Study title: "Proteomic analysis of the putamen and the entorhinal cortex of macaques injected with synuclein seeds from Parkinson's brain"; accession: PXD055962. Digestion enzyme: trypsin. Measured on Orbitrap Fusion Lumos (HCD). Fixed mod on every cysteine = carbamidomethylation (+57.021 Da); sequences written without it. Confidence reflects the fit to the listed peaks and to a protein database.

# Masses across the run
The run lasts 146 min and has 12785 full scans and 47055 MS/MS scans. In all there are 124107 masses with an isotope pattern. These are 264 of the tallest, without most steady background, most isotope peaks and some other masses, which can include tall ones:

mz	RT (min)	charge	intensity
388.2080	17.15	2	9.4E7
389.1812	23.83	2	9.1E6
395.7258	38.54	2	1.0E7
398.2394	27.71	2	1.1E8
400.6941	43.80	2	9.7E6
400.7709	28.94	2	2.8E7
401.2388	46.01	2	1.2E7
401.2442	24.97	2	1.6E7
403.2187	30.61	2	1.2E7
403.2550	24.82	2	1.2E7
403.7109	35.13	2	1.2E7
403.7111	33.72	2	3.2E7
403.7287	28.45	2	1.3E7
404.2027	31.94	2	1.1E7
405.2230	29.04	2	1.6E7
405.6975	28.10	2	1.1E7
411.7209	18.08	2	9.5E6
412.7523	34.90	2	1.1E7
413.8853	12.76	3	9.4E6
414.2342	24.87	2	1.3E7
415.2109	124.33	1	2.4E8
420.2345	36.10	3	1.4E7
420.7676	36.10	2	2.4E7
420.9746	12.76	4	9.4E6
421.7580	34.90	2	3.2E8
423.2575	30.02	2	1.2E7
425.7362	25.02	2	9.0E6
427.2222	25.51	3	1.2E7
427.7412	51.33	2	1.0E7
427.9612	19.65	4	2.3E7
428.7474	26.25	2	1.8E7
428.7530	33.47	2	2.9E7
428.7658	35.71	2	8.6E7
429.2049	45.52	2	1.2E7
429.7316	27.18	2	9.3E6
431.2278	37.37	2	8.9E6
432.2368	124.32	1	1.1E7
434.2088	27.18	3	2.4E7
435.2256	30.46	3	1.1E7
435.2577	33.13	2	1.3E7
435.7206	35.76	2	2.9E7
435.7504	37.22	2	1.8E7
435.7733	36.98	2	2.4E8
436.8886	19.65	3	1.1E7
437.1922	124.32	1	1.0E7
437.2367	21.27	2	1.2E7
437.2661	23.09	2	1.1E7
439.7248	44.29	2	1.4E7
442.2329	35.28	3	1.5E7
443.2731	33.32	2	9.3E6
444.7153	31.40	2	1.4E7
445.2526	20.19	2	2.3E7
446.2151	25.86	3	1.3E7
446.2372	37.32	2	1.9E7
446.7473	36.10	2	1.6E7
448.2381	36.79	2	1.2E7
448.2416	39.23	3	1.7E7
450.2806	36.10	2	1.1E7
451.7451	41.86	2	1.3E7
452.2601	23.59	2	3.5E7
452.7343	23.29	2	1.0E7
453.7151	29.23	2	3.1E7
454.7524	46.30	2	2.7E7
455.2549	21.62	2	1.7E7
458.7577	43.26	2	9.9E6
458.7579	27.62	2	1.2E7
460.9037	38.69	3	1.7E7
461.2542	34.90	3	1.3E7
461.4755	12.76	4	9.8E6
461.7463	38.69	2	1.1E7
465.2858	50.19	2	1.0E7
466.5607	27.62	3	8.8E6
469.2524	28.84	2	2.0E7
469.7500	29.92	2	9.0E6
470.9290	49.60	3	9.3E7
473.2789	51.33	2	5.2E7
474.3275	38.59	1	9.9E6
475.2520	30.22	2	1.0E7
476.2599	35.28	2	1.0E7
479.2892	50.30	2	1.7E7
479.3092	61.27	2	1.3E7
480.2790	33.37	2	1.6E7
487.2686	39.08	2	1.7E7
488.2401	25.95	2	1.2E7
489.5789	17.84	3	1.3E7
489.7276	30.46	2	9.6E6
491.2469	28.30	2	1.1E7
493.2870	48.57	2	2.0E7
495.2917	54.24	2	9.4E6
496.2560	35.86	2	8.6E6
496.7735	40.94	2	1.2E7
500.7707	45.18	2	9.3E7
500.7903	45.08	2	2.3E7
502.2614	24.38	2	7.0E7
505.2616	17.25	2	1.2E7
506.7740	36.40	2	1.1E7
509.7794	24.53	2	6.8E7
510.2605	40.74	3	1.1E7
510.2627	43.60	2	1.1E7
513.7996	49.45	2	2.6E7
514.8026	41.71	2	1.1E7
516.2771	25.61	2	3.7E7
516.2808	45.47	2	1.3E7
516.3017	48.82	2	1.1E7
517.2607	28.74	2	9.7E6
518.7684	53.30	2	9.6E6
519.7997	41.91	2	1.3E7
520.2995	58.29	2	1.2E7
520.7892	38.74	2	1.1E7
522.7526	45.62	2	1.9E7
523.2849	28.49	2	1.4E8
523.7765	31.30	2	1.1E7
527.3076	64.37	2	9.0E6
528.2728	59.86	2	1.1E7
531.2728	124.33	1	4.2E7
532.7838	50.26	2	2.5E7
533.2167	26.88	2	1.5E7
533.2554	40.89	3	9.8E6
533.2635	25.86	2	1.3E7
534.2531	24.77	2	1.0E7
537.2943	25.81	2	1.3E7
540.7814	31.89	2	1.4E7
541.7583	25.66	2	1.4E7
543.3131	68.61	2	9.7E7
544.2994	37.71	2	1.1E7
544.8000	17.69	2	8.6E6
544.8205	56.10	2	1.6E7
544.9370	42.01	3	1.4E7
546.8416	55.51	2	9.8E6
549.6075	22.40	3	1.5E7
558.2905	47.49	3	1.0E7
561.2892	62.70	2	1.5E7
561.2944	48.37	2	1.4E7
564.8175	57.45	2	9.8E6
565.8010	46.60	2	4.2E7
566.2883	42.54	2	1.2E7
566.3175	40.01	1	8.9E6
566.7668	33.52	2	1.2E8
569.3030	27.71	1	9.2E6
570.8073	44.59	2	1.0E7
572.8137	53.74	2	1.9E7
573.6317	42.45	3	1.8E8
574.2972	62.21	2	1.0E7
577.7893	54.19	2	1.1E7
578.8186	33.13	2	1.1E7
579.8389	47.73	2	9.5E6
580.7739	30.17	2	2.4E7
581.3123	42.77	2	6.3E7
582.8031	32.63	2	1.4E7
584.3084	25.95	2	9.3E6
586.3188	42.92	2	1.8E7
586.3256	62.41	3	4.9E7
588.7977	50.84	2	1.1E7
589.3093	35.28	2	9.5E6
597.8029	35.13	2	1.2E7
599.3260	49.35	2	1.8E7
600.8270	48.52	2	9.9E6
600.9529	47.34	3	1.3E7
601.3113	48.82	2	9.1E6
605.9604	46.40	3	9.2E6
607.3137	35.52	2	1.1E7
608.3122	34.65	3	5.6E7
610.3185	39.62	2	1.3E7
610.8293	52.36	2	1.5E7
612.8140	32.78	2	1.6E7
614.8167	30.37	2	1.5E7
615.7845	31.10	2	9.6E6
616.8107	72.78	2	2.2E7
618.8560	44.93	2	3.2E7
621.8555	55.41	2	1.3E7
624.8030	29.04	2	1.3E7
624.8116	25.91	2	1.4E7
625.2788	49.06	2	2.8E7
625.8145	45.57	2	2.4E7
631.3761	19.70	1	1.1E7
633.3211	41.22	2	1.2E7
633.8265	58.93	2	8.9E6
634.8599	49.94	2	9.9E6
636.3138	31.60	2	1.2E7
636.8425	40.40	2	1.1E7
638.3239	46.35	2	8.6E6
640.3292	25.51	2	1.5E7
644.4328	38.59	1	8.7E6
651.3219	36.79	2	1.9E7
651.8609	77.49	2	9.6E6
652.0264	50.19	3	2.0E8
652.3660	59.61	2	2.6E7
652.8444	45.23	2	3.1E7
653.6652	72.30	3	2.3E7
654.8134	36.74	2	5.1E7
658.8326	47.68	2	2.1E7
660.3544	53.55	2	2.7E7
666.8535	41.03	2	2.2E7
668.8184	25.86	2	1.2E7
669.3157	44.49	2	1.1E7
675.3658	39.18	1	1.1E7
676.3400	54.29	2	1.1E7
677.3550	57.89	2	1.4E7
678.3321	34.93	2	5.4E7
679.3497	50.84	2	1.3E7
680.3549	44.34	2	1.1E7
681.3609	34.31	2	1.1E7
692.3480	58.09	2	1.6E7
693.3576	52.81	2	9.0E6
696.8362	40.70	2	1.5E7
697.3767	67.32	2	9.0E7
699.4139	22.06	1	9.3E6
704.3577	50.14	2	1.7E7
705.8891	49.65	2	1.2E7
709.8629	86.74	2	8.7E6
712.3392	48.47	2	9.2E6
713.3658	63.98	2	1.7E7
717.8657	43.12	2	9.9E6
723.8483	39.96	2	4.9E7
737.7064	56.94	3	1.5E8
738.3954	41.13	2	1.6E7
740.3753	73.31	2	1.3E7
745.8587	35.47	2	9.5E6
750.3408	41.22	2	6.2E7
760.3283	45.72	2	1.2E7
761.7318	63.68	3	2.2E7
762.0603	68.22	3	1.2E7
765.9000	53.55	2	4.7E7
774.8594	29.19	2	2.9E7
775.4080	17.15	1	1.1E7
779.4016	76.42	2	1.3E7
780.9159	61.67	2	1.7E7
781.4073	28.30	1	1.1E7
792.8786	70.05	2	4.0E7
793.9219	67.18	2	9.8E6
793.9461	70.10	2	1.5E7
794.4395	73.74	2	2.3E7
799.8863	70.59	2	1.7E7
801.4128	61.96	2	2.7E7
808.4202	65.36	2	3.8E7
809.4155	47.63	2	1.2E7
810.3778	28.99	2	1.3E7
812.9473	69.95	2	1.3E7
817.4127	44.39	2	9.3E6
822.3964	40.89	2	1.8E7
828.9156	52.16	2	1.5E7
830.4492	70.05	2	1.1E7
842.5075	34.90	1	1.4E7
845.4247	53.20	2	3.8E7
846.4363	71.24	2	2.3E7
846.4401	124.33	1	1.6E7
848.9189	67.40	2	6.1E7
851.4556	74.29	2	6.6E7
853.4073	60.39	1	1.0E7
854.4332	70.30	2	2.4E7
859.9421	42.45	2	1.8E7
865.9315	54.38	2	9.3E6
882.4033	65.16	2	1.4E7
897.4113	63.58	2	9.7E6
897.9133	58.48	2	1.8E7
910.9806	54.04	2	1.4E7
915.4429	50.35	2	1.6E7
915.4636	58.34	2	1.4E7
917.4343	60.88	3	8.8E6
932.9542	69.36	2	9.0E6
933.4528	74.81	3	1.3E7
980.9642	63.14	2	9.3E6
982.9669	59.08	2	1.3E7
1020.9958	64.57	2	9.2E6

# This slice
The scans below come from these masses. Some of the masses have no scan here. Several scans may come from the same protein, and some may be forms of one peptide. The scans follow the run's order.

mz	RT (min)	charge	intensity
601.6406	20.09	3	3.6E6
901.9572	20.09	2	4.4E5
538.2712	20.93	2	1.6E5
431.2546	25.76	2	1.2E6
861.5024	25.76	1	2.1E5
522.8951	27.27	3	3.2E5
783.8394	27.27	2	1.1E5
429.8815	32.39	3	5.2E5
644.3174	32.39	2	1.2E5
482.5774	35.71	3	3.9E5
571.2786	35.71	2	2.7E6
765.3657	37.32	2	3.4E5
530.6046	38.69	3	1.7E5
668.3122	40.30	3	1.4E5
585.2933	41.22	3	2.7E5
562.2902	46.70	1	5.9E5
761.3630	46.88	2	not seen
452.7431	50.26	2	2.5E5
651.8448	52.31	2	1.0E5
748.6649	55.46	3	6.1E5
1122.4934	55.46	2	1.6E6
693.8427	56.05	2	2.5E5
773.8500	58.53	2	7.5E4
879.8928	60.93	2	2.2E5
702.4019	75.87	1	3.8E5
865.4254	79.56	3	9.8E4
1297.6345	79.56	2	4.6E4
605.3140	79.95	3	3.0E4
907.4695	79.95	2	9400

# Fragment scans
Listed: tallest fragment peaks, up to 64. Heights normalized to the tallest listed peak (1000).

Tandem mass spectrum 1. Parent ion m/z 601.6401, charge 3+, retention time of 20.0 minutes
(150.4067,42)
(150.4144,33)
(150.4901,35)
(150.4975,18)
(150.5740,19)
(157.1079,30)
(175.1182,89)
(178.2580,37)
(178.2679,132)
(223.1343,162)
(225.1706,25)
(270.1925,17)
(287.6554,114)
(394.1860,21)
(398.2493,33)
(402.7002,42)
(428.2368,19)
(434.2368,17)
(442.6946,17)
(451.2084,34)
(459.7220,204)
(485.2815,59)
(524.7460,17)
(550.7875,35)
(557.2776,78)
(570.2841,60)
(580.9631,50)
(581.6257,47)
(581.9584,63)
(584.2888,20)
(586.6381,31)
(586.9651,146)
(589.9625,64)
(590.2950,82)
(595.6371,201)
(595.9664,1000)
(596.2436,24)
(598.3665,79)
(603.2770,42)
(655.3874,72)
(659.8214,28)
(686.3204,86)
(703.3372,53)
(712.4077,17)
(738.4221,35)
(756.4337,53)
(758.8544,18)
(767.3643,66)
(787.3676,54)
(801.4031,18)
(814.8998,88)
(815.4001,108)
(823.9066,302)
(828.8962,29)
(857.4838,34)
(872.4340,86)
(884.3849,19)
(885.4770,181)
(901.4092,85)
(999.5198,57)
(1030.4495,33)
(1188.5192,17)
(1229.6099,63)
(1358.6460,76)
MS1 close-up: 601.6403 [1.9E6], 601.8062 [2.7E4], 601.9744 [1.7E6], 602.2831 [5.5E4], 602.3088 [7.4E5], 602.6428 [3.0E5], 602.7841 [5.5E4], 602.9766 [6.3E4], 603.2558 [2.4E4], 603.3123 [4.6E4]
Peptide call: RLQSIGTENTEENRR
P(correct): 99%
Assignments:
- prec-NH3(3+), 595.9664
- y(14)(2+), 823.9066
- y(7)(2+), 459.7220
- prec-H2O(3+), 595.6371
- b(8), 885.4770
- y(3)(2+), 223.1343
- y(4)(2+), 287.6554
- y(14)-NH3(2+), 815.4001
- y(1), 175.1182
- b(14)(2+), 814.8998
- y(5)-NH3, 686.3204
- y(7)-NH3, 901.4092
- b(5), 598.3665
- y(4)-NH3, 557.2776
- b(12), 1358.6460
- b(6), 655.3874
- y(13)(2+), 767.3643
- b(11), 1229.6099
- b(4), 485.2815
- b(9), 999.5198
- y(6)-NH3, 787.3676
- b(7), 756.4337
- y(10)(2+), 603.2770
- y(6)(2+), 402.7002
- b(7)-H2O, 738.4221
- b(10)(2+), 550.7875
- y(7)-NH3(2+), 451.2084
- a(8), 857.4838
- b(3), 398.2493
- y(8)-NH3, 1030.4495
- y(1)-H2O, 157.1079
- y(11)(2+), 659.8214
- y(6)-NH3(2+), 394.1860
- y(3)-NH3, 428.2368
- y(13)-NH3(2+), 758.8544
- b(2), 270.1925
- b(8)-H2O(2+), 434.2368
- y(10)-NH3, 1188.5192

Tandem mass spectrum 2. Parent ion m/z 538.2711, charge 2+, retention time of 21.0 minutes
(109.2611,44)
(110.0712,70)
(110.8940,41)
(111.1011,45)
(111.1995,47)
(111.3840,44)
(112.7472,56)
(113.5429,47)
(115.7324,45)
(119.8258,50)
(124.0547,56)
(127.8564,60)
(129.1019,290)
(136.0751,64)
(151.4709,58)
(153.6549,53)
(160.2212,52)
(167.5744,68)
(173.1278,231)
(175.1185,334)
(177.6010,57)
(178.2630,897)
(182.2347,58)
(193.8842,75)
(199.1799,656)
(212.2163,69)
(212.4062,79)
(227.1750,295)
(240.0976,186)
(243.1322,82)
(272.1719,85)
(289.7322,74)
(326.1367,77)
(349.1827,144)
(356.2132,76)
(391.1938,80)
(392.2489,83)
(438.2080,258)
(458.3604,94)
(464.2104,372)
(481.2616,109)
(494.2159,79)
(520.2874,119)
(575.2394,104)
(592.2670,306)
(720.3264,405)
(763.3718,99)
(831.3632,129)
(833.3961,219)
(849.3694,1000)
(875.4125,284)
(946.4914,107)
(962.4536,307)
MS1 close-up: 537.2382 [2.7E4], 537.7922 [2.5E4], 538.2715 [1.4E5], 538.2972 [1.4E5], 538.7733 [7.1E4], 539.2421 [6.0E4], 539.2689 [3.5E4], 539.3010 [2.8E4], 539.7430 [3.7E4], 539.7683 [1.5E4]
Peptide call: unidentified

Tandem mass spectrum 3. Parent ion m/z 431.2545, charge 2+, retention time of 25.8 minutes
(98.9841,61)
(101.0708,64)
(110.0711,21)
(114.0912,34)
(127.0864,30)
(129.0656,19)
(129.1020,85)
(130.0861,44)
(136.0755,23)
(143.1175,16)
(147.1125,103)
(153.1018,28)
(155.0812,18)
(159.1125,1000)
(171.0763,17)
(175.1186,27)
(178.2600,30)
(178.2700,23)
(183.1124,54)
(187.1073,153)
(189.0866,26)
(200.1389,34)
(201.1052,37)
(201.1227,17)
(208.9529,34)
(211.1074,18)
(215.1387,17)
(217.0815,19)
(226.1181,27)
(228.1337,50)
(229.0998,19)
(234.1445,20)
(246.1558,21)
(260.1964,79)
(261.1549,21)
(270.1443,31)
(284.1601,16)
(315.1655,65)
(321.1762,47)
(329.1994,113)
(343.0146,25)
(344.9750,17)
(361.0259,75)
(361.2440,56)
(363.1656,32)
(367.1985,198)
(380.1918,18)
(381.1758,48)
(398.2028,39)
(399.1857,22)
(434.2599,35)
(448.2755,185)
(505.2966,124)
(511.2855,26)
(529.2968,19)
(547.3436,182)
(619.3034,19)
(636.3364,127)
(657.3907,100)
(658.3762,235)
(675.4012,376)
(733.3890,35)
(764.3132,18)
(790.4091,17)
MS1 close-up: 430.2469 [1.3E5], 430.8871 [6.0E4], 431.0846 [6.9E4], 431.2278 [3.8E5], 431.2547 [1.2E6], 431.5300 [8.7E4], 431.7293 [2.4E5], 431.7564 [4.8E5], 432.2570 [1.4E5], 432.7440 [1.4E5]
Peptide call: SVQVSTLK
P(correct): 99%
Assignments:
- a(2), 159.1125
- y(6), 675.4012
- y(6)-NH3, 658.3762
- y(4), 448.2755
- y(5), 547.3436
- b(2), 187.1073
- y(6)-H2O(2+), 329.1994
- y(1), 147.1125
- y(6)-H2O, 657.3907
- y(1)-H2O, 129.1020
- y(2), 260.1964
- b(3), 315.1655
- imm Q, 101.0708
- y(3), 361.2440
- int(VQ), 228.1337
- y(1)-NH3, 130.0861
- int(VQ-CO), 200.1389
- int(ST), 189.0866
- int(TL), 215.1387
- int(ST-H2O), 171.0763

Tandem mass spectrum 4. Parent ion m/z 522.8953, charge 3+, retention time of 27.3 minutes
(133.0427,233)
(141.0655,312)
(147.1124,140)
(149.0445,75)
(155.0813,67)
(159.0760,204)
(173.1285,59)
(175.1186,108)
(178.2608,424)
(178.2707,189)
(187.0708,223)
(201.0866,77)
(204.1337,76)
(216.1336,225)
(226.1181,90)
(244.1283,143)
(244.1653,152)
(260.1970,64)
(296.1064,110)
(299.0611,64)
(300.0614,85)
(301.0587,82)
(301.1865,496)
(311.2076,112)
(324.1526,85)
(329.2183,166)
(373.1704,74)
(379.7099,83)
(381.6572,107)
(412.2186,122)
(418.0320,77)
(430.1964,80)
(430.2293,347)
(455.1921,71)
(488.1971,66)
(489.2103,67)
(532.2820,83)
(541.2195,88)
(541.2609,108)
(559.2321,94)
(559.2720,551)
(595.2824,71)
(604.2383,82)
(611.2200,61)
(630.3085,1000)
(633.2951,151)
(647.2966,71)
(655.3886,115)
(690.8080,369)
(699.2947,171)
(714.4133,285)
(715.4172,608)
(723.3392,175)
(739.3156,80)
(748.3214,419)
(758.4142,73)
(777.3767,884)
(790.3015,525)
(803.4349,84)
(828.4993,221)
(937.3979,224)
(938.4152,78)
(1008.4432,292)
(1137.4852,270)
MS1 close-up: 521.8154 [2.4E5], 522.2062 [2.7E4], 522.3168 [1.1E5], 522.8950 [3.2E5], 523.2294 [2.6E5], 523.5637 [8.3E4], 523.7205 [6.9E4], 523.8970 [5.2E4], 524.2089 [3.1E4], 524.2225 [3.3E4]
Peptide call: ADDKEACFAEEGPK
P(correct): 99%
Assignments:
- y(6), 630.3085
- y(7), 777.3767
- y(5), 559.2720
- b(7), 790.3015
- y(3), 301.1865
- y(13)(2+), 748.3214
- y(12)(2+), 690.8080
- y(4), 430.2293
- y(9), 1008.4432
- y(10), 1137.4852
- imm C(cam), 133.0427
- int(DK-CO), 216.1336
- b(2), 187.0708
- a(2), 159.0760
- y(2), 244.1653
- y(11)(2+), 633.2951
- int(DK), 244.1283
- y(1), 147.1124
- y(4)-H2O, 412.2186
- y(5)-H2O, 541.2609
- b(5), 559.2321
- b(5)-H2O, 541.2195
- b(4), 430.1964
- y(13)-H2O(2+), 739.3156
- int(EA), 201.0866
- int(DKE), 373.1704
- int(GP), 155.0813
- int(KEAC), 489.2103
- int(DDKE), 488.1971

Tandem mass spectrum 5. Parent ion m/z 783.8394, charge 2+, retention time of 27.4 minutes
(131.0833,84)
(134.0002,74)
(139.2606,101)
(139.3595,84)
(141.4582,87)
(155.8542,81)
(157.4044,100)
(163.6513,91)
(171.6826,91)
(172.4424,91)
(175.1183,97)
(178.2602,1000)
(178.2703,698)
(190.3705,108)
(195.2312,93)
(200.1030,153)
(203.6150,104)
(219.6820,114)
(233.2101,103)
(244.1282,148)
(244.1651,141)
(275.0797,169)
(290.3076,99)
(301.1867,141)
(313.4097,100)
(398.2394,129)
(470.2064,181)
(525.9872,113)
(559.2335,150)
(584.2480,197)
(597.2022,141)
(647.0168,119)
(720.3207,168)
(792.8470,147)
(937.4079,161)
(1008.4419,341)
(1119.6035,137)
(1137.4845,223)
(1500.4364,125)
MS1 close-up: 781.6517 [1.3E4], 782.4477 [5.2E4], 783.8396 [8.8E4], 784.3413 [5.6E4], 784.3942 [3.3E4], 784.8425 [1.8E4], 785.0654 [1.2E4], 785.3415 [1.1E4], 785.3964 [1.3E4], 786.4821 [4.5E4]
Same neutral mass as scan 4, in a different charge state and at about the same time. The peaks in common include that scan's b(5), y(2), y(3), y(9) and y(10).
Peptide call: ADDKEACFAEEGPK
P(correct): 90%
Assignments:
- y(9), 1008.4419
- y(10), 1137.4845
- y(8), 937.4079
- b(5), 559.2335
- y(3), 301.1867
- y(2), 244.1651

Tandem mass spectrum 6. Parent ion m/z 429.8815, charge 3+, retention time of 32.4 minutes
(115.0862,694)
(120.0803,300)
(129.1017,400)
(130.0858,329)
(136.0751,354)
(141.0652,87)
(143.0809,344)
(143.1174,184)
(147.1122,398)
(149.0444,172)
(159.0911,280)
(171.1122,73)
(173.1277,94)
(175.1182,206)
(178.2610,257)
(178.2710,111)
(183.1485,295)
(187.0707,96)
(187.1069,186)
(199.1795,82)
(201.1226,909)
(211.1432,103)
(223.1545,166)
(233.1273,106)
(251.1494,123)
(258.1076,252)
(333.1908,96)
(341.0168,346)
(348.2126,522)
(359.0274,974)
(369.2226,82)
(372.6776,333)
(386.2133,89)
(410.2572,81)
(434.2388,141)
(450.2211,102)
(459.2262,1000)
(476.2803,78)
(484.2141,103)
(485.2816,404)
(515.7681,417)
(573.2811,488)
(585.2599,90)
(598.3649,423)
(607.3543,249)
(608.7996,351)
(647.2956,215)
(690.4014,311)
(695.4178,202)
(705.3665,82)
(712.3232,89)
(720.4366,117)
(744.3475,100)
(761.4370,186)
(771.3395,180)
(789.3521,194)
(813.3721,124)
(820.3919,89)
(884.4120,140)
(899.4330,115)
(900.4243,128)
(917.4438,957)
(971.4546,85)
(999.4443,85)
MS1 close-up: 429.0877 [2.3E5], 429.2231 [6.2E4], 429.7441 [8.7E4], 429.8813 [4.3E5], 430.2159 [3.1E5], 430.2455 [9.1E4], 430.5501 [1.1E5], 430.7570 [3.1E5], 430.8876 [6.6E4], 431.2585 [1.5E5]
Peptide call: AADLPDRDTWK
P(correct): 99%
Assignments:
- y(7)(2+), 459.2262
- y(7), 917.4438
- a(2), 115.0862
- y(9)(2+), 573.2811
- y(8)(2+), 515.7681
- y(1)-H2O, 129.1017
- y(1), 147.1122
- y(10)(2+), 608.7996
- b(2), 143.0809
- y(1)-NH3, 130.0858
- imm W, 159.0911
- b(3), 258.1076
- int(PDRDTW), 771.3395
- y(3), 434.2388
- y(7)-NH3, 900.4243
- y(7)-H2O, 899.4330
- int(PDRD), 484.2141
- y(7)-H2O(2+), 450.2211
- y(2), 333.1908
- int(PDRDT), 585.2599
- y(6), 820.3919
- y(5), 705.3665

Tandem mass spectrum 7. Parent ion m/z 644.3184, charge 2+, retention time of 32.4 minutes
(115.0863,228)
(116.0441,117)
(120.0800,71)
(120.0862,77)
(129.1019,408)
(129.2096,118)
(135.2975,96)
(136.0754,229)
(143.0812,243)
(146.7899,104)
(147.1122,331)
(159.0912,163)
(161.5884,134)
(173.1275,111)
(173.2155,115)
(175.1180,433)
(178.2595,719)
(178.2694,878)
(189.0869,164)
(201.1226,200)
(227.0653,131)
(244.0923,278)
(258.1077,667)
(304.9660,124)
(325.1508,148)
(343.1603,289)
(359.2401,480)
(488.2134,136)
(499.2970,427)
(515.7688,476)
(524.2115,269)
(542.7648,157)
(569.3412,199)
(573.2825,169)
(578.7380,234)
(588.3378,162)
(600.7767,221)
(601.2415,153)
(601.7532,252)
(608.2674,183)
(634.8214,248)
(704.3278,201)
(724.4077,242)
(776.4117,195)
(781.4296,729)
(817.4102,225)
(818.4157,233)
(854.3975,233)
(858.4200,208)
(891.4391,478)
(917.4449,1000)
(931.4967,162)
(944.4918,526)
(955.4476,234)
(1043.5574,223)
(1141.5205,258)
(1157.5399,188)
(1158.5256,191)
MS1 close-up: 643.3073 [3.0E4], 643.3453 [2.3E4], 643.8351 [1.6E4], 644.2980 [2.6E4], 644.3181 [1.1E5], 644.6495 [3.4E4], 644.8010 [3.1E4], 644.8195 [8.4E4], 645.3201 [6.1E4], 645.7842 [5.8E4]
Same neutral mass as scan 6, in a different charge state and at about the same time. Shared peaks include that scan's b(2), b(3), y(1), y(7), y(8)(2+) and y(9)(2+).
Peptide call: AADLPDRDTWK
P(correct): 99%
Assignments:
- y(7), 917.4449
- b(3), 258.1077
- y(8)(2+), 515.7688
- y(1)-H2O, 129.1019
- y(1), 147.1122
- b(10), 1141.5205
- b(2), 143.0812
- b(9), 955.4476
- b(8), 854.3975
- a(2), 115.0863
- y(9)(2+), 573.2825
- imm W, 159.0912

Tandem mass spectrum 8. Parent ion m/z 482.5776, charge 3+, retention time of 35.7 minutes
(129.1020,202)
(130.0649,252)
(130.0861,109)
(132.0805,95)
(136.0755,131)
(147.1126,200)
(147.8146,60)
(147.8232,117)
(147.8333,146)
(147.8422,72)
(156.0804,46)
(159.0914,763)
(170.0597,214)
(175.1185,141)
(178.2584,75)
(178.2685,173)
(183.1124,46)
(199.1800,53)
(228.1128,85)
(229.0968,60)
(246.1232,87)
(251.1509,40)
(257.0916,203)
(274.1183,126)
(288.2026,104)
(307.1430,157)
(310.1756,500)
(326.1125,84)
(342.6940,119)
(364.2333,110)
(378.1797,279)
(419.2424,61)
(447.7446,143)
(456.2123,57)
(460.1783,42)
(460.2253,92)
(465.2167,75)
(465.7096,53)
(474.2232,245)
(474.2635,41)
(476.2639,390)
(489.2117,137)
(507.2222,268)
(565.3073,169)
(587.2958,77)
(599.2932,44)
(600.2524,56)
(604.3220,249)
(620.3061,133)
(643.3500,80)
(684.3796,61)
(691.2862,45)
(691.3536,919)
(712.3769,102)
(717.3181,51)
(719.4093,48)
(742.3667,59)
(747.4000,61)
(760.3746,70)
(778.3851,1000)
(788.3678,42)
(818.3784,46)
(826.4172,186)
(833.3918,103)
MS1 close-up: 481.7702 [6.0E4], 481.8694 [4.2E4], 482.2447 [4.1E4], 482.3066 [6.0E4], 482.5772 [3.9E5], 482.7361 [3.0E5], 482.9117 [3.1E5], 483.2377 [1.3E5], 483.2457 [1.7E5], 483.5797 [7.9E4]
Peptide call: IIHSGGFNLEACK
P(correct): 99%
Assignments:
- y(3), 378.1797
- y(4), 507.2222
- y(1)-H2O, 129.1020
- y(1), 147.1126
- b(8), 826.4172
- b(6), 565.3073
- y(2), 307.1430
- y(4)-H2O, 489.2117
- y(5), 620.3061
- b(3), 364.2333
- y(1)-NH3, 130.0861
- b(7), 712.3769
- a(7), 684.3796
- a(2), 199.1800
- y(6)-NH3, 717.3181
Apparently also in the isolation window: WSSQGMLR (2+), giving y(1) 175.1185, b(2) 274.1183, y(2) 288.2026, y(3) 419.2424, y(4) 476.2639, y(5) 604.3220, y(6) 691.3536, y(7) 778.3851

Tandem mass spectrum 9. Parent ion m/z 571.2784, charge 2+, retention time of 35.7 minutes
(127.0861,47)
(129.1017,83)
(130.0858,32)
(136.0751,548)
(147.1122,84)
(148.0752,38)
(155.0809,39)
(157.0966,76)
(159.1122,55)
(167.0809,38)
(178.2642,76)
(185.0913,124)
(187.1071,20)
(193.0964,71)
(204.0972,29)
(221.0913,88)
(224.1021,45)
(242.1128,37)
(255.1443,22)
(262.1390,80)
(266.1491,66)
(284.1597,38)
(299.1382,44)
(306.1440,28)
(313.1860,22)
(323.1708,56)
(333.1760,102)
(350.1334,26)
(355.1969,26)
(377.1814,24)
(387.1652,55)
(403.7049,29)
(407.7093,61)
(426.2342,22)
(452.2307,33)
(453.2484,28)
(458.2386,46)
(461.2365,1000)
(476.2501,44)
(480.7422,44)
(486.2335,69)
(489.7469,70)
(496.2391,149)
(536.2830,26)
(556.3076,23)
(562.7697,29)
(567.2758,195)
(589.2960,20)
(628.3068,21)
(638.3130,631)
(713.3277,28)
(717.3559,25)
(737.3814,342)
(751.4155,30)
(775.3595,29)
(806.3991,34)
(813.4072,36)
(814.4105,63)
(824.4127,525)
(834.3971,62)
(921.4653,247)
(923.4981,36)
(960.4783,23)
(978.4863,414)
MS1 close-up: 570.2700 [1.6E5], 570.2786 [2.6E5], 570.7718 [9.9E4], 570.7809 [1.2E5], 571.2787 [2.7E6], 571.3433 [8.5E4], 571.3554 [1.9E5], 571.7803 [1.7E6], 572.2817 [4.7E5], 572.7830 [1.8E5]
Peptide call: YGPSVAAYADK
P(correct): 99%
Assignments:
- y(9)(2+), 461.2365
- y(6), 638.3130
- imm Y, 136.0751
- y(8), 824.4127
- y(10), 978.4863
- y(7), 737.3814
- y(9), 921.4653
- y(5), 567.2758
- y(4), 496.2391
- int(PS), 185.0913
- y(3), 333.1760
- b(2), 221.0913
- y(1), 147.1122
- y(1)-H2O, 129.1017
- y(2), 262.1390
- int(PS-CO), 157.0966
- a(2), 193.0964
- y(10)(2+), 489.7469
- b(5)-H2O, 486.2335
- int(PSV-H2O), 266.1491
- int(SV-CO), 159.1122
- b(4)-H2O, 387.1652
- int(GP-CO), 127.0861
- int(GPS-H2O), 224.1021
- y(10)-H2O(2+), 480.7422
- int(GP), 155.0809
- int(PSV), 284.1597
- int(PS-H2O), 167.0809
- int(GPS), 242.1128
- y(8)-H2O, 806.3991
- y(9)-H2O(2+), 452.2307
- y(1)-NH3, 130.0858
- prec-NH3(2+), 562.7697
- y(8)-H2O(2+), 403.7049
- int(AAY), 306.1440
- int(YAD), 350.1334
- int(PSVA), 355.1969
- int(AAYA), 377.1814
- y(10)-H2O, 960.4783
- int(PSVAA), 426.2342
- b(7)-H2O, 628.3068
- int(PSVAAY), 589.2960
- int(SV), 187.1071

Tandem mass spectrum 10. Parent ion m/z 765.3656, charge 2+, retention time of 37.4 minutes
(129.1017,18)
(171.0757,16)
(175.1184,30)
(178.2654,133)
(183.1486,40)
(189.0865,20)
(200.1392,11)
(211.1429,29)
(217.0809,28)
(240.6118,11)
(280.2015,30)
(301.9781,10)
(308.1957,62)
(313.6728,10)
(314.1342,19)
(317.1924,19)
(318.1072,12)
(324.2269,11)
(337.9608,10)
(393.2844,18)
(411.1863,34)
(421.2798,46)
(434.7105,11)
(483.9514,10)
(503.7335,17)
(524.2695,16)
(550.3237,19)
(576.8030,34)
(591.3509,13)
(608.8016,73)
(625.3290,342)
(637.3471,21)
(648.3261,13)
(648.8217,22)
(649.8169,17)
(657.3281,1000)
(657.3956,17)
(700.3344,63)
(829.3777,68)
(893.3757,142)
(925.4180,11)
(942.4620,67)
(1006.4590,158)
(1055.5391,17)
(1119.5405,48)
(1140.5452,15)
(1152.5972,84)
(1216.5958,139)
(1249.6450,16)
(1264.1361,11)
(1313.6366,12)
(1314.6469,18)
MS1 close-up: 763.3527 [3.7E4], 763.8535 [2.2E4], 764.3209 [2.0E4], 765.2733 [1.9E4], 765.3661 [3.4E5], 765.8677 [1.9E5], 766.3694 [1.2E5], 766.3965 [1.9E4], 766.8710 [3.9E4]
Peptide call: TDPPIIEGNM[Oxidation]EAAR
P(correct): 99%
Assignments:
- y(12)(2+), 657.3281
- y(12)-CH4SO(2+), 625.3290
- y(9), 1006.4590
- y(8), 893.3757
- y(11), 1216.5958
- y(11)-CH4SO, 1152.5972
- y(11)(2+), 608.8016
- y(8)-CH4SO, 829.3777
- y(9)-CH4SO, 942.4620
- y(7)-CH4SO, 700.3344
- int(PPI), 308.1957
- y(10), 1119.5405
- int(PPII), 421.2798
- int(PI-CO), 183.1486
- b(4), 411.1863
- y(11)-CH4SO(2+), 576.8030
- y(1), 175.1184
- int(PI), 211.1429
- b(2), 217.0809
- a(2), 189.0865
- b(3), 314.1342
- y(3), 317.1924
- int(PPIIE), 550.3237
- y(12) M+1, 1314.6469
- y(10)-CH4SO, 1055.5391
- y(9)(2+), 503.7335
- b(5), 524.2695
- y(12)-CH4SO, 1249.6450
- y(12)-H2O(2+), 648.3261
- y(12), 1313.6366
- int(PII), 324.2269

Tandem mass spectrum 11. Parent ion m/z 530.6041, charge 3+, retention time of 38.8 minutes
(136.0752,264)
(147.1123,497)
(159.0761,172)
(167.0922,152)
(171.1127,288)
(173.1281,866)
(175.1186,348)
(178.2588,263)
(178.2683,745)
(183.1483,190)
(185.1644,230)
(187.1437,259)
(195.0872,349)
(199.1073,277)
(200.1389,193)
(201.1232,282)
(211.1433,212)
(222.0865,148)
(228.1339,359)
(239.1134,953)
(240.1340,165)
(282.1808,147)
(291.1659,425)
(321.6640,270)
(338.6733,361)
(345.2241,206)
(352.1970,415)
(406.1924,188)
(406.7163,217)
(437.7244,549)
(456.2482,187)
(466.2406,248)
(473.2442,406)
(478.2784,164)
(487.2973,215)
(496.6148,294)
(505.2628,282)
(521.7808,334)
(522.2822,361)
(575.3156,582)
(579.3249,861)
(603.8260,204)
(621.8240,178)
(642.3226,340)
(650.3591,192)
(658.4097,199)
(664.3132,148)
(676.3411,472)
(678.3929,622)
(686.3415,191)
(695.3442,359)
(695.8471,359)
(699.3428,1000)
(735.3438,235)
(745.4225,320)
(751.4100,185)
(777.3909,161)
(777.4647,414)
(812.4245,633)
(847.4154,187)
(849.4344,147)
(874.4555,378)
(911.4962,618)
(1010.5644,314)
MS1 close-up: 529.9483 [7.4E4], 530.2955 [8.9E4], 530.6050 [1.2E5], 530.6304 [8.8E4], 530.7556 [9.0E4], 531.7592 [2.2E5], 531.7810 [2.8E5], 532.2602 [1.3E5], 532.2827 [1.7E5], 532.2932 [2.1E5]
Peptide call: SLEEEKEAVTEAVR
P(correct): 90%
Assignments:
- b(13)-H2O(2+), 699.3428
- a(2), 173.1281
- y(5), 575.3156
- y(8), 874.4555
- y(12)(2+) M+1, 695.8471
- y(12)(2+), 695.3442
- y(1), 175.1186
- y(7), 745.4225
- b(2), 201.1232
- y(3), 345.2241
- y(12)-H2O(2+), 686.3415
- y(11)-H2O(2+), 621.8240

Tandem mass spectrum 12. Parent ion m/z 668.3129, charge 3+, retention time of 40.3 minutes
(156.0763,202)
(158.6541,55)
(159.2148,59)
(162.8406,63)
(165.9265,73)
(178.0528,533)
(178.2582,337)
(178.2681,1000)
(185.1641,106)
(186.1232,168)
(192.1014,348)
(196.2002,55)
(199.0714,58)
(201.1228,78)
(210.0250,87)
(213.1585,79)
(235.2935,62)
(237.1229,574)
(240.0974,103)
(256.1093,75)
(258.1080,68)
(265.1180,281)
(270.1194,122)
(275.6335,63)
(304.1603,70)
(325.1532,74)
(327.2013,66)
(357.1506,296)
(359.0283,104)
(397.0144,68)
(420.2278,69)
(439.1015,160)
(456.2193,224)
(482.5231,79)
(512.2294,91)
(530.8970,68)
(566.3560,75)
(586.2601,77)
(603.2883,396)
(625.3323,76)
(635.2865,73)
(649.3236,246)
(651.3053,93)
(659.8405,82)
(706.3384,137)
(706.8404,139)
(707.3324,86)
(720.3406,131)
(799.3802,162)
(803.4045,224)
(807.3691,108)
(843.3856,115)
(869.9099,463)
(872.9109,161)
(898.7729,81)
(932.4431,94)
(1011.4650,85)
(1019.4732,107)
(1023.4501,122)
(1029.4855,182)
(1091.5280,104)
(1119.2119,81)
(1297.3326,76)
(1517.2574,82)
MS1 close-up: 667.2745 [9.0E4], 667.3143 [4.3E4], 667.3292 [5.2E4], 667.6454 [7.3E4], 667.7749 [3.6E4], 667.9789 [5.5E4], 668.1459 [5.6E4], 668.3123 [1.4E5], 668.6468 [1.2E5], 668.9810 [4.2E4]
Peptide call: YTPSGHAGAAASESLFVSNH
P(correct): 90%
Assignments:
- a(2), 237.1229
- y(18)(2+), 869.9099
- y(5), 603.2883
- y(3), 357.1506
- b(2), 265.1180
- y(7), 803.4045
- y(4), 456.2193
- y(1), 156.0763
- y(2), 270.1194
- y(9), 1019.4732
- y(8), 932.4431
- y(5)-NH3, 586.2601

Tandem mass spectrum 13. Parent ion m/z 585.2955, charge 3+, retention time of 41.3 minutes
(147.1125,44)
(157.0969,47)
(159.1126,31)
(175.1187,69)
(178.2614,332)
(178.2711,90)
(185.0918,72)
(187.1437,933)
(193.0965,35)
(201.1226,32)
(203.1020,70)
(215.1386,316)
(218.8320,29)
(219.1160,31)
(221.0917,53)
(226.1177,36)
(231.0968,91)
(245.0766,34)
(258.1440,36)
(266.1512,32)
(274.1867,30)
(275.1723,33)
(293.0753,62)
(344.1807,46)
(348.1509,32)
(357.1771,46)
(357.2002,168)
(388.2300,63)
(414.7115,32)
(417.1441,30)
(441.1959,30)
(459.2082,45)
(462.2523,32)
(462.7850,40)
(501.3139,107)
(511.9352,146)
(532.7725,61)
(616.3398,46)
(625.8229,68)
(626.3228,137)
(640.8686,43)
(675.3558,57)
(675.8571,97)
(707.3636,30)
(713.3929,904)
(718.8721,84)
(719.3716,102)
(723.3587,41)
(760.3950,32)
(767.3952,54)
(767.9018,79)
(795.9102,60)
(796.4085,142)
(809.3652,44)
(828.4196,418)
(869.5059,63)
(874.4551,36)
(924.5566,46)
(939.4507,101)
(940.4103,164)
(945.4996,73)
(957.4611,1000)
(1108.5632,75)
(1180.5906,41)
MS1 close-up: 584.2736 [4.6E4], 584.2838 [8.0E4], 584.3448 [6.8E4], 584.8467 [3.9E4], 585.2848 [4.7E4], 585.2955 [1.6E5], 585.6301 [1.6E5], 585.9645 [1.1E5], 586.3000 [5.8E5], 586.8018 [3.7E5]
Relative to scan 9, this peptide measures about 612.32 Da heavier. The peaks in common include that scan's b(2) and y(1). Moved by the same mass, divided by the ion's charge: that scan's y(2) to 874.4551 (y(7) here), y(3) to 945.4996 (y(8) here), y(4) to 1108.5632 (y(9) here), y(9)(2+) to 767.3952 (y(14)(2+) here), y(10)(2+) to 795.9102 (y(15)(2+) here).
Peptide call: YGPSVAAYADKINEQK
P(correct): 90%
Assignments:
- y(14)(3+), 511.9352
- y(13)(2+) M+1, 719.3716
- y(13)(2+), 718.8721
- y(14)(2+) M+1, 767.9018
- y(9), 1108.5632
- y(8), 945.4996
- y(11)(2+), 625.8229
- y(15)(2+), 795.9102
- y(12)(2+), 675.3558
- y(14)(2+), 767.3952
- b(2), 221.0917
- y(1), 147.1125
- y(2)-NH3, 258.1440
- y(7), 874.4551
- a(2), 193.0965
- y(2), 275.1723

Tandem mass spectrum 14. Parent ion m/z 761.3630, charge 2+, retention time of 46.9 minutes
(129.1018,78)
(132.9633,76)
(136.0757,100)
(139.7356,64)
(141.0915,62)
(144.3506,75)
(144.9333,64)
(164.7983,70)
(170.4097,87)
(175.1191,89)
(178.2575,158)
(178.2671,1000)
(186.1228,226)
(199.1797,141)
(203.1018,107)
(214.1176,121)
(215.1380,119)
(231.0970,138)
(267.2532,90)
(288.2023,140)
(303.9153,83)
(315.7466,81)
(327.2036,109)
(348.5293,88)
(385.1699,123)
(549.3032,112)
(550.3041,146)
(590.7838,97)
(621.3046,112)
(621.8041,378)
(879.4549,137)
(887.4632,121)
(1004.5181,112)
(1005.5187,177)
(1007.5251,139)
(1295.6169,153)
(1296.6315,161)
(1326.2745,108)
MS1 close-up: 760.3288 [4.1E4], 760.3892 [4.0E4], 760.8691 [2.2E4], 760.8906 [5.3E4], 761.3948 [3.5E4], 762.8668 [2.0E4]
Peptide call: no peptide assigned

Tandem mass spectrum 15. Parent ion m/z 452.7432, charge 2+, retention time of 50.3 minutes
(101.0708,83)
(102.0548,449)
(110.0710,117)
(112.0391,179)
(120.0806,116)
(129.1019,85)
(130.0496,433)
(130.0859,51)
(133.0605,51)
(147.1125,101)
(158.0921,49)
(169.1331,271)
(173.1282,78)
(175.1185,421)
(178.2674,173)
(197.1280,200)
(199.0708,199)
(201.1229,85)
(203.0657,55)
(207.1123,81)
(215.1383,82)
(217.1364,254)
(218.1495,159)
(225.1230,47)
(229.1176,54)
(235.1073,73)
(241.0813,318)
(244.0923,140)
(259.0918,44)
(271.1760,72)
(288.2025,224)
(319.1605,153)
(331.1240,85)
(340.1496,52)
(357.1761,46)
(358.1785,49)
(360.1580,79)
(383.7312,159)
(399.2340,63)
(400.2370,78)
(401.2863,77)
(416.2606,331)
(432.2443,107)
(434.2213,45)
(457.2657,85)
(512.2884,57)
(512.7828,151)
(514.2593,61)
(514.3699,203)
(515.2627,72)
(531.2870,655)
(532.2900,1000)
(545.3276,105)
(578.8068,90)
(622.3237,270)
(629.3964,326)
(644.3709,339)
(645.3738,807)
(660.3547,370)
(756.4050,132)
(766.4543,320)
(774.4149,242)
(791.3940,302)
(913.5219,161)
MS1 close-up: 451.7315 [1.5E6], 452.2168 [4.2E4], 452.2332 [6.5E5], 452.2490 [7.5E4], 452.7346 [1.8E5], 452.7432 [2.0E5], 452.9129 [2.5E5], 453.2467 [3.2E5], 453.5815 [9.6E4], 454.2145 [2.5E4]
Peptide call: IMDLLGDK
P(correct): 90%
Assignments:
- y(6), 660.3547
- y(7), 791.3940
- a(2), 217.1364
- y(3), 319.1605
- y(4), 432.2443
- y(5), 545.3276
- y(1), 147.1125
- y(1)-H2O, 129.1019
- b(3), 360.1580
- y(1)-NH3, 130.0859

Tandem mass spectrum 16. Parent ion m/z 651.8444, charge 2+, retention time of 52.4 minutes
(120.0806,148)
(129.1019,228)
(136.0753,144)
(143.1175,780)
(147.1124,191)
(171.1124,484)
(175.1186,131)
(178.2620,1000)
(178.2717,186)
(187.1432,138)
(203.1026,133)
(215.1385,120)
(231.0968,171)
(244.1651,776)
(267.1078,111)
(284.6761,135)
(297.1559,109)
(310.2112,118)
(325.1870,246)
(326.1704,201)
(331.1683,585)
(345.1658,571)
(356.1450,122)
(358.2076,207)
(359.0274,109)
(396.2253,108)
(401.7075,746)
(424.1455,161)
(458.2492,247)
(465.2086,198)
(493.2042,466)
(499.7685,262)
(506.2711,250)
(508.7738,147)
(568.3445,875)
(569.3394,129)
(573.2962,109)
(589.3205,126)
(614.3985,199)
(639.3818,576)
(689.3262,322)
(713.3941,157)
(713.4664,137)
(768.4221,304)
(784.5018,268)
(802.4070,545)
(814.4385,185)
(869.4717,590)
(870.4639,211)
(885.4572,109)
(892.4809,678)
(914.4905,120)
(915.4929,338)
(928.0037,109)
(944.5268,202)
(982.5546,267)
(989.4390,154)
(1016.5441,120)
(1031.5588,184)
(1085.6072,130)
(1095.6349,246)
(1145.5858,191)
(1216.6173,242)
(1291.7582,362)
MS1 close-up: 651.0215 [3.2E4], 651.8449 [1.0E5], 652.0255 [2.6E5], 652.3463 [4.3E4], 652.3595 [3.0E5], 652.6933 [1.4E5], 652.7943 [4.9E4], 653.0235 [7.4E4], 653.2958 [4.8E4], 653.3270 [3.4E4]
Peptide call: EAASCAVNLVLR
P(correct): 90%
Assignments:
- y(7), 784.5018
- y(8), 944.5268
- y(5), 614.3985
- y(9), 1031.5588
- y(6), 713.4664
- y(1), 175.1186
Apparently also in the isolation window: VAPEEHPVLLTEAPLNPK (3+), giving y(1) 147.1124, b(2) 171.1124, y(2) 244.1651, y(3) 358.2076, y(5) 568.3445, y(6) 639.3818, y(7) 768.4221, y(8) 869.4717, y(9) 982.5546, y(10) 1095.6349, y(12) 1291.7582

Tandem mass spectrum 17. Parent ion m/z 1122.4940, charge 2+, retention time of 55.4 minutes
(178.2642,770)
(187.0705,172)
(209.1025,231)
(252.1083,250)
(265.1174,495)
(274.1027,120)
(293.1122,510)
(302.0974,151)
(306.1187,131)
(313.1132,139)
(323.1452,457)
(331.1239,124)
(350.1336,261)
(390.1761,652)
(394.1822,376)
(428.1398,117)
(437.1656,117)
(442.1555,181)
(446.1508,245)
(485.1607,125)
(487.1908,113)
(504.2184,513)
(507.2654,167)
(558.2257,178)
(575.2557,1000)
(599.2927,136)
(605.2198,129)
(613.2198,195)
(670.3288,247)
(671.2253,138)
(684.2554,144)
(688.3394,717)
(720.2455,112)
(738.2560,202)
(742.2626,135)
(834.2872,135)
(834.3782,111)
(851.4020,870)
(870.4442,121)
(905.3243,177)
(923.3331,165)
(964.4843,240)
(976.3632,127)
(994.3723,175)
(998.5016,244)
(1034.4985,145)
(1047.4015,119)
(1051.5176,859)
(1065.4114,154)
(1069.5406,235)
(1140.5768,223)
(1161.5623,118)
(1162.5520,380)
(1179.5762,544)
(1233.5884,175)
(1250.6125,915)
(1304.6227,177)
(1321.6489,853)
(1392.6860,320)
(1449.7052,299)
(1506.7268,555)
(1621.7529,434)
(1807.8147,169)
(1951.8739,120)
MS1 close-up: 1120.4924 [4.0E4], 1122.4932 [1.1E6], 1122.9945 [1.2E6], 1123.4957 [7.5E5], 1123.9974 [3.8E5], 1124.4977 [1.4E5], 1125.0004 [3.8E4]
Peptide call: YEGSGEDGGAAAQSLYIANHAY
P(correct): 99%
Assignments:
- y(5), 575.2557
- y(11), 1250.6125
- y(7), 851.4020
- y(9), 1051.5176
- y(12), 1321.6489
- y(6), 688.3394
- y(3), 390.1761
- y(15), 1506.7268
- y(10), 1179.5762
- y(4), 504.2184
- b(2), 293.1122
- a(2), 265.1174
- int(ANH), 323.1452
- y(16), 1621.7529
- y(10)-NH3, 1162.5520
- int(ANHA), 394.1822
- y(13), 1392.6860
- y(14), 1449.7052
- b(3), 350.1336
- int(NH), 252.1083
- y(8), 964.4843
- int(HA), 209.1025
- b(7), 738.2560
- y(5)-NH3, 558.2257
- b(10)-H2O, 905.3243
- y(12)-NH3, 1304.6227
- b(11), 994.3723
- y(11)-NH3, 1233.5884
- int(EG), 187.0705
- y(18), 1807.8147
- b(10), 923.3331
- b(12), 1065.4114
- int(GED), 302.0974
- y(9)-NH3, 1034.4985
- b(9)-H2O, 834.2872
- b(6)-H2O, 605.2198
- b(11)-H2O, 976.3632
- int(EGSG), 331.1239
- y(20), 1951.8739
- int(EGS), 274.1027
- b(12)-H2O, 1047.4015
- y(10)-H2O, 1161.5623
- b(4), 437.1656
- y(4)-NH3, 487.1908
- b(7)-H2O, 720.2455
- y(7)-NH3, 834.3782

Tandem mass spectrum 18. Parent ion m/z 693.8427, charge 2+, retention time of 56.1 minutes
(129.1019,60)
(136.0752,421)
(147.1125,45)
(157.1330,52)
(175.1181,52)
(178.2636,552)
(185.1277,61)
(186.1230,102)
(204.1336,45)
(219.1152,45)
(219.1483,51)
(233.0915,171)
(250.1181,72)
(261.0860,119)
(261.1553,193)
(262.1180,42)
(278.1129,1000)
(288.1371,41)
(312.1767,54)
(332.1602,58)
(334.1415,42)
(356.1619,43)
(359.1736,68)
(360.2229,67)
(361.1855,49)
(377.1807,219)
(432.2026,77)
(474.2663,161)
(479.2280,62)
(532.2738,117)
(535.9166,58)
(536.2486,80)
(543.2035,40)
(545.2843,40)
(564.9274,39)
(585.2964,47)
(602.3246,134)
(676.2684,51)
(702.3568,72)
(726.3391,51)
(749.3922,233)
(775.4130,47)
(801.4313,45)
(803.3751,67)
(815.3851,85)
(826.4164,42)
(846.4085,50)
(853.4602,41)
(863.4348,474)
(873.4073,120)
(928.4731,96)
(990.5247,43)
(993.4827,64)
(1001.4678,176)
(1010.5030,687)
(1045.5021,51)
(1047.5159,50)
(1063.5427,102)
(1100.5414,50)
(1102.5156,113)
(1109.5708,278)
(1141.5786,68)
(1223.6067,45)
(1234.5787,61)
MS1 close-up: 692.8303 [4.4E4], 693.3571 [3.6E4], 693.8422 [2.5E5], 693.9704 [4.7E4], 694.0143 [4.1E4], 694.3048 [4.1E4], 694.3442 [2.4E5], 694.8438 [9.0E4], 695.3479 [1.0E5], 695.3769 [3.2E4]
Peptide call: YNVFNFQNVGGK
P(correct): 99%
Assignments:
- b(2), 278.1129
- y(9), 1010.5030
- y(8), 863.4348
- imm Y, 136.0752
- y(10), 1109.5708
- y(7), 749.3922
- b(3), 377.1807
- y(3), 261.1553
- y(5), 474.2663
- y(6), 602.3246
- b(2)-NH3, 261.0860
- y(2)-H2O, 186.1230
- a(2), 250.1181
- b(3)-H2O, 359.1736
- y(4), 360.2229
- y(9)-NH3, 993.4827
- y(1)-H2O, 129.1019
- y(8)-NH3, 846.4085
- int(NVF), 361.1855
- y(6)-NH3, 585.2964
- y(11), 1223.6067
- y(1), 147.1125
- y(2), 204.1336
- int(FN), 262.1180
Apparently also in the isolation window: VGMVQFSTSEFR (2+), giving y(1) 175.1181, b(3) 288.1371, y(6) 726.3391, y(7) 873.4073, y(8) 1001.4678, y(9) 1100.5414

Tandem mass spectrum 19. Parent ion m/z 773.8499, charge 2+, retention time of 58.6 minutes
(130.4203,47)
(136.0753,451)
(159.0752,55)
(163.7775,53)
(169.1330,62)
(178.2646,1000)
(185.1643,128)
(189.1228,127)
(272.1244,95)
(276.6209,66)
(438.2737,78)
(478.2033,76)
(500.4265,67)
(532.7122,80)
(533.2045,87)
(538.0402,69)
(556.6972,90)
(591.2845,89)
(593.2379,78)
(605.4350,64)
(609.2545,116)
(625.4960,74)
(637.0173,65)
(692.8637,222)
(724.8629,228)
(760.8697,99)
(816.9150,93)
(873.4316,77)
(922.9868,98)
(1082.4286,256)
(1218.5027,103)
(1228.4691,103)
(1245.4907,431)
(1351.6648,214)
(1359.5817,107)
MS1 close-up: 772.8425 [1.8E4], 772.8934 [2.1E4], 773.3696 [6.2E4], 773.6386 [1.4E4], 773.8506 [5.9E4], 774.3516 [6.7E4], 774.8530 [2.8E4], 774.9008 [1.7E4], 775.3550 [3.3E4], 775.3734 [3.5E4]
Peptide call: EYHYGNNFGYIVA
P(correct): 80%
Competing matches: something unlisted (20%)
Assignments:
- imm Y, 136.0753
- b(10), 1245.4907
- b(9), 1082.4286
- y(2), 189.1228
- b(10)-NH3, 1228.4691
- b(9)-NH3(2+), 533.2045
- b(9)-H2O(2+), 532.7122
- b(4), 593.2379

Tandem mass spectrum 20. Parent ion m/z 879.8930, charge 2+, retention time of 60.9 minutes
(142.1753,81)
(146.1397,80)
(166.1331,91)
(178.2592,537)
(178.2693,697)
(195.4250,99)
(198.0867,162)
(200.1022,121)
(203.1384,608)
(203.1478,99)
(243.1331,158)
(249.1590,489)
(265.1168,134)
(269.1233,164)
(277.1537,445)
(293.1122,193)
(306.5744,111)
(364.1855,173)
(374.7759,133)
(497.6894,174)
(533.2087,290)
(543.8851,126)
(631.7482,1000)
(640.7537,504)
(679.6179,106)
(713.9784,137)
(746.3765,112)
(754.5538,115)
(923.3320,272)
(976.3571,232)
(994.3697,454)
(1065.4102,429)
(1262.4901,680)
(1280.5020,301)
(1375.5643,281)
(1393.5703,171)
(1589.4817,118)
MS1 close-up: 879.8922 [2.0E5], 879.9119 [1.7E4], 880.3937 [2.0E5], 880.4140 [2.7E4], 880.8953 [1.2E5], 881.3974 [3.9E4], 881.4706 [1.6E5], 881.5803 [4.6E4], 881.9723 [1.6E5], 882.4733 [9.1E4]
Relative to scan 17, the neutral mass is about 485.20 Da lighter. Recurring here: scan 17's b(2), b(10), b(11) and b(12). Moved by the same mass: that scan's y(6) to 203.1384 (y(2) here).
Peptide call: YEGSGEDGGAAAQSLYIA
P(correct): 90%
Assignments:
- b(14)-H2O, 1262.4901
- y(2), 203.1384
- b(11), 994.3697
- b(12), 1065.4102
- b(14), 1280.5020
- b(15)-H2O, 1375.5643
- b(10), 923.3320
- b(11)-H2O, 976.3571
- b(2), 293.1122
- int(SLY), 364.1855
- b(15), 1393.5703
- a(2), 265.1168
- int(GAA), 200.1022

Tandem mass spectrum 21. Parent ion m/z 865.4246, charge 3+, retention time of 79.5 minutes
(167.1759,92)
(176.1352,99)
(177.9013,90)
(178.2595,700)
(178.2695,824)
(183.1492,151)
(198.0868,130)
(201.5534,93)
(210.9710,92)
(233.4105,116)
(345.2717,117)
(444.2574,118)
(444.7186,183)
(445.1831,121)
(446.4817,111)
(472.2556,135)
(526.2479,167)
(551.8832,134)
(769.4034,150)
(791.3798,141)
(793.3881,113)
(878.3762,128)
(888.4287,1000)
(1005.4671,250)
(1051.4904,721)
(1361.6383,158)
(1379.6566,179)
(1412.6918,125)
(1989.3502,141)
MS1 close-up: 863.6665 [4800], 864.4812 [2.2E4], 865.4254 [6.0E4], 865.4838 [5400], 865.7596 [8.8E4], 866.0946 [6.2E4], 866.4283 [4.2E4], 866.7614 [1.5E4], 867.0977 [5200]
Peptide call: GFGPIFEEQPINTIYPEESLEGK
P(correct): 90%
Assignments:
- y(8), 888.4287
- y(9), 1051.4904
- b(9), 1005.4671
- y(8)(2+), 444.7186
- y(12), 1379.6566
- y(9)(2+), 526.2479
- y(12)-H2O, 1361.6383
- y(7), 791.3798
- b(5), 472.2556
- b(13)-H2O, 1412.6918
- a(5), 444.2574

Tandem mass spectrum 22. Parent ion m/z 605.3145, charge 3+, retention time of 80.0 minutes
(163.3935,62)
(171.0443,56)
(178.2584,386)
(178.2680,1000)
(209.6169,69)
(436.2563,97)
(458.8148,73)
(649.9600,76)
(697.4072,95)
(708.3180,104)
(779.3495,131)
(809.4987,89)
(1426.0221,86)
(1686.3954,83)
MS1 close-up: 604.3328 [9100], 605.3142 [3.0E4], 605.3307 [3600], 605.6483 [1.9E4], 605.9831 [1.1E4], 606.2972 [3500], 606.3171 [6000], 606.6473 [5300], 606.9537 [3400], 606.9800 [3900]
Peptide call: HPYFYAPELLFFAAK
P(correct): 90%
Assignments:
- b(6), 779.3495
- b(5), 708.3180
- y(4), 436.2563
- y(7), 809.4987

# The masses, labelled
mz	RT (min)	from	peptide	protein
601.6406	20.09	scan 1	RLQSIGTENTEENRR	Fructose-bisphosphate aldolase (A0A2I3LTA4)
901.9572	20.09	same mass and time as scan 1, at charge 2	RLQSIGTENTEENRR	Fructose-bisphosphate aldolase (A0A2I3LTA4)
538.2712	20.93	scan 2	not assigned	-
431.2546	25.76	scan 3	SVQVSTLK	ARPC1A
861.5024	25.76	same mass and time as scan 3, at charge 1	SVQVSTLK	ARPC1A
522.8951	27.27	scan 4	ADDKEACFAEEGPK	ALB
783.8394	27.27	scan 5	ADDKEACFAEEGPK	ALB
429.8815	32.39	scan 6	AADLPDRDTWK	SLC6A1
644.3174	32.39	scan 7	AADLPDRDTWK	SLC6A1
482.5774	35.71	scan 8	IIHSGGFNLEACK	GNAZ
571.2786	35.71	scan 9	YGPSVAAYADK	ATP5PB
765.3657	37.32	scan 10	TDPPIIEGNM[Oxidation]EAAR	CNTN1
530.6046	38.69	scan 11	SLEEEKEAVTEAVR	SARS2
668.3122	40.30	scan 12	YTPSGHAGAAASESLFVSNH	Fructose-bisphosphate aldolase (A0A2I3LTA4)
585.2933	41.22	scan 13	YGPSVAAYADKINEQK	ATP5PB
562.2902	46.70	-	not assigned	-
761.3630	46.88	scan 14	not assigned	-
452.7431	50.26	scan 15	IMDLLGDK	MAOA
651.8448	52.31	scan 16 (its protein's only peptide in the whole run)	EAASCAVNLVLR	STK39 (rests on one peptide)
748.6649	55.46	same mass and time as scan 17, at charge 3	YEGSGEDGGAAAQSLYIANHAY	ALDOC
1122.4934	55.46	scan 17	YEGSGEDGGAAAQSLYIANHAY	ALDOC
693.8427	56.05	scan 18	YNVFNFQNVGGK	GRM3
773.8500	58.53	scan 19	EYHYGNNFGYIVA (uncertain)	CNTN1, if the peptide is right
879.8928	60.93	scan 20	YEGSGEDGGAAAQSLYIA	ALDOC
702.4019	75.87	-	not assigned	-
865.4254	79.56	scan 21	GFGPIFEEQPINTIYPEESLEGK	CNTN1
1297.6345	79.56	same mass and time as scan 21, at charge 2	GFGPIFEEQPINTIYPEESLEGK	CNTN1
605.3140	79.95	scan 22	HPYFYAPELLFFAAK	ALB
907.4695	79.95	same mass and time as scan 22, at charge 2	HPYFYAPELLFFAAK	ALB

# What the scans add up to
- Scans 1 and 12: 2 peptides of Fructose-bisphosphate aldolase (A0A2I3LTA4, Papio anubis). These scans cover residues 43-57 and 347-366 of its 368 residues.
- Scans 4, 5 and 22: 2 peptides of Albumin (ALB, A0A096MVE5, Papio anubis). These scans cover residues 170-184 and 585-598 of its 608 residues.
- Scans 9 and 13: 2 peptides of ATP synthase subunit b (ATP5PB, A0A096N2L0, Papio anubis). These scans cover residues 116-131 of its 256 residues.
- Scans 10 and 21: 2 peptides of Contactin-1 (CNTN1, A0A096MQ08, Papio anubis). These scans cover residues 72-94 and 688-701 of its 1069 residues. Scan 19 may belong here too.
- Scans 17 and 20: 2 peptides of Fructose-bisphosphate aldolase (ALDOC, A0A096P398, Papio anubis). These scans cover residues 343-364 of its 364 residues.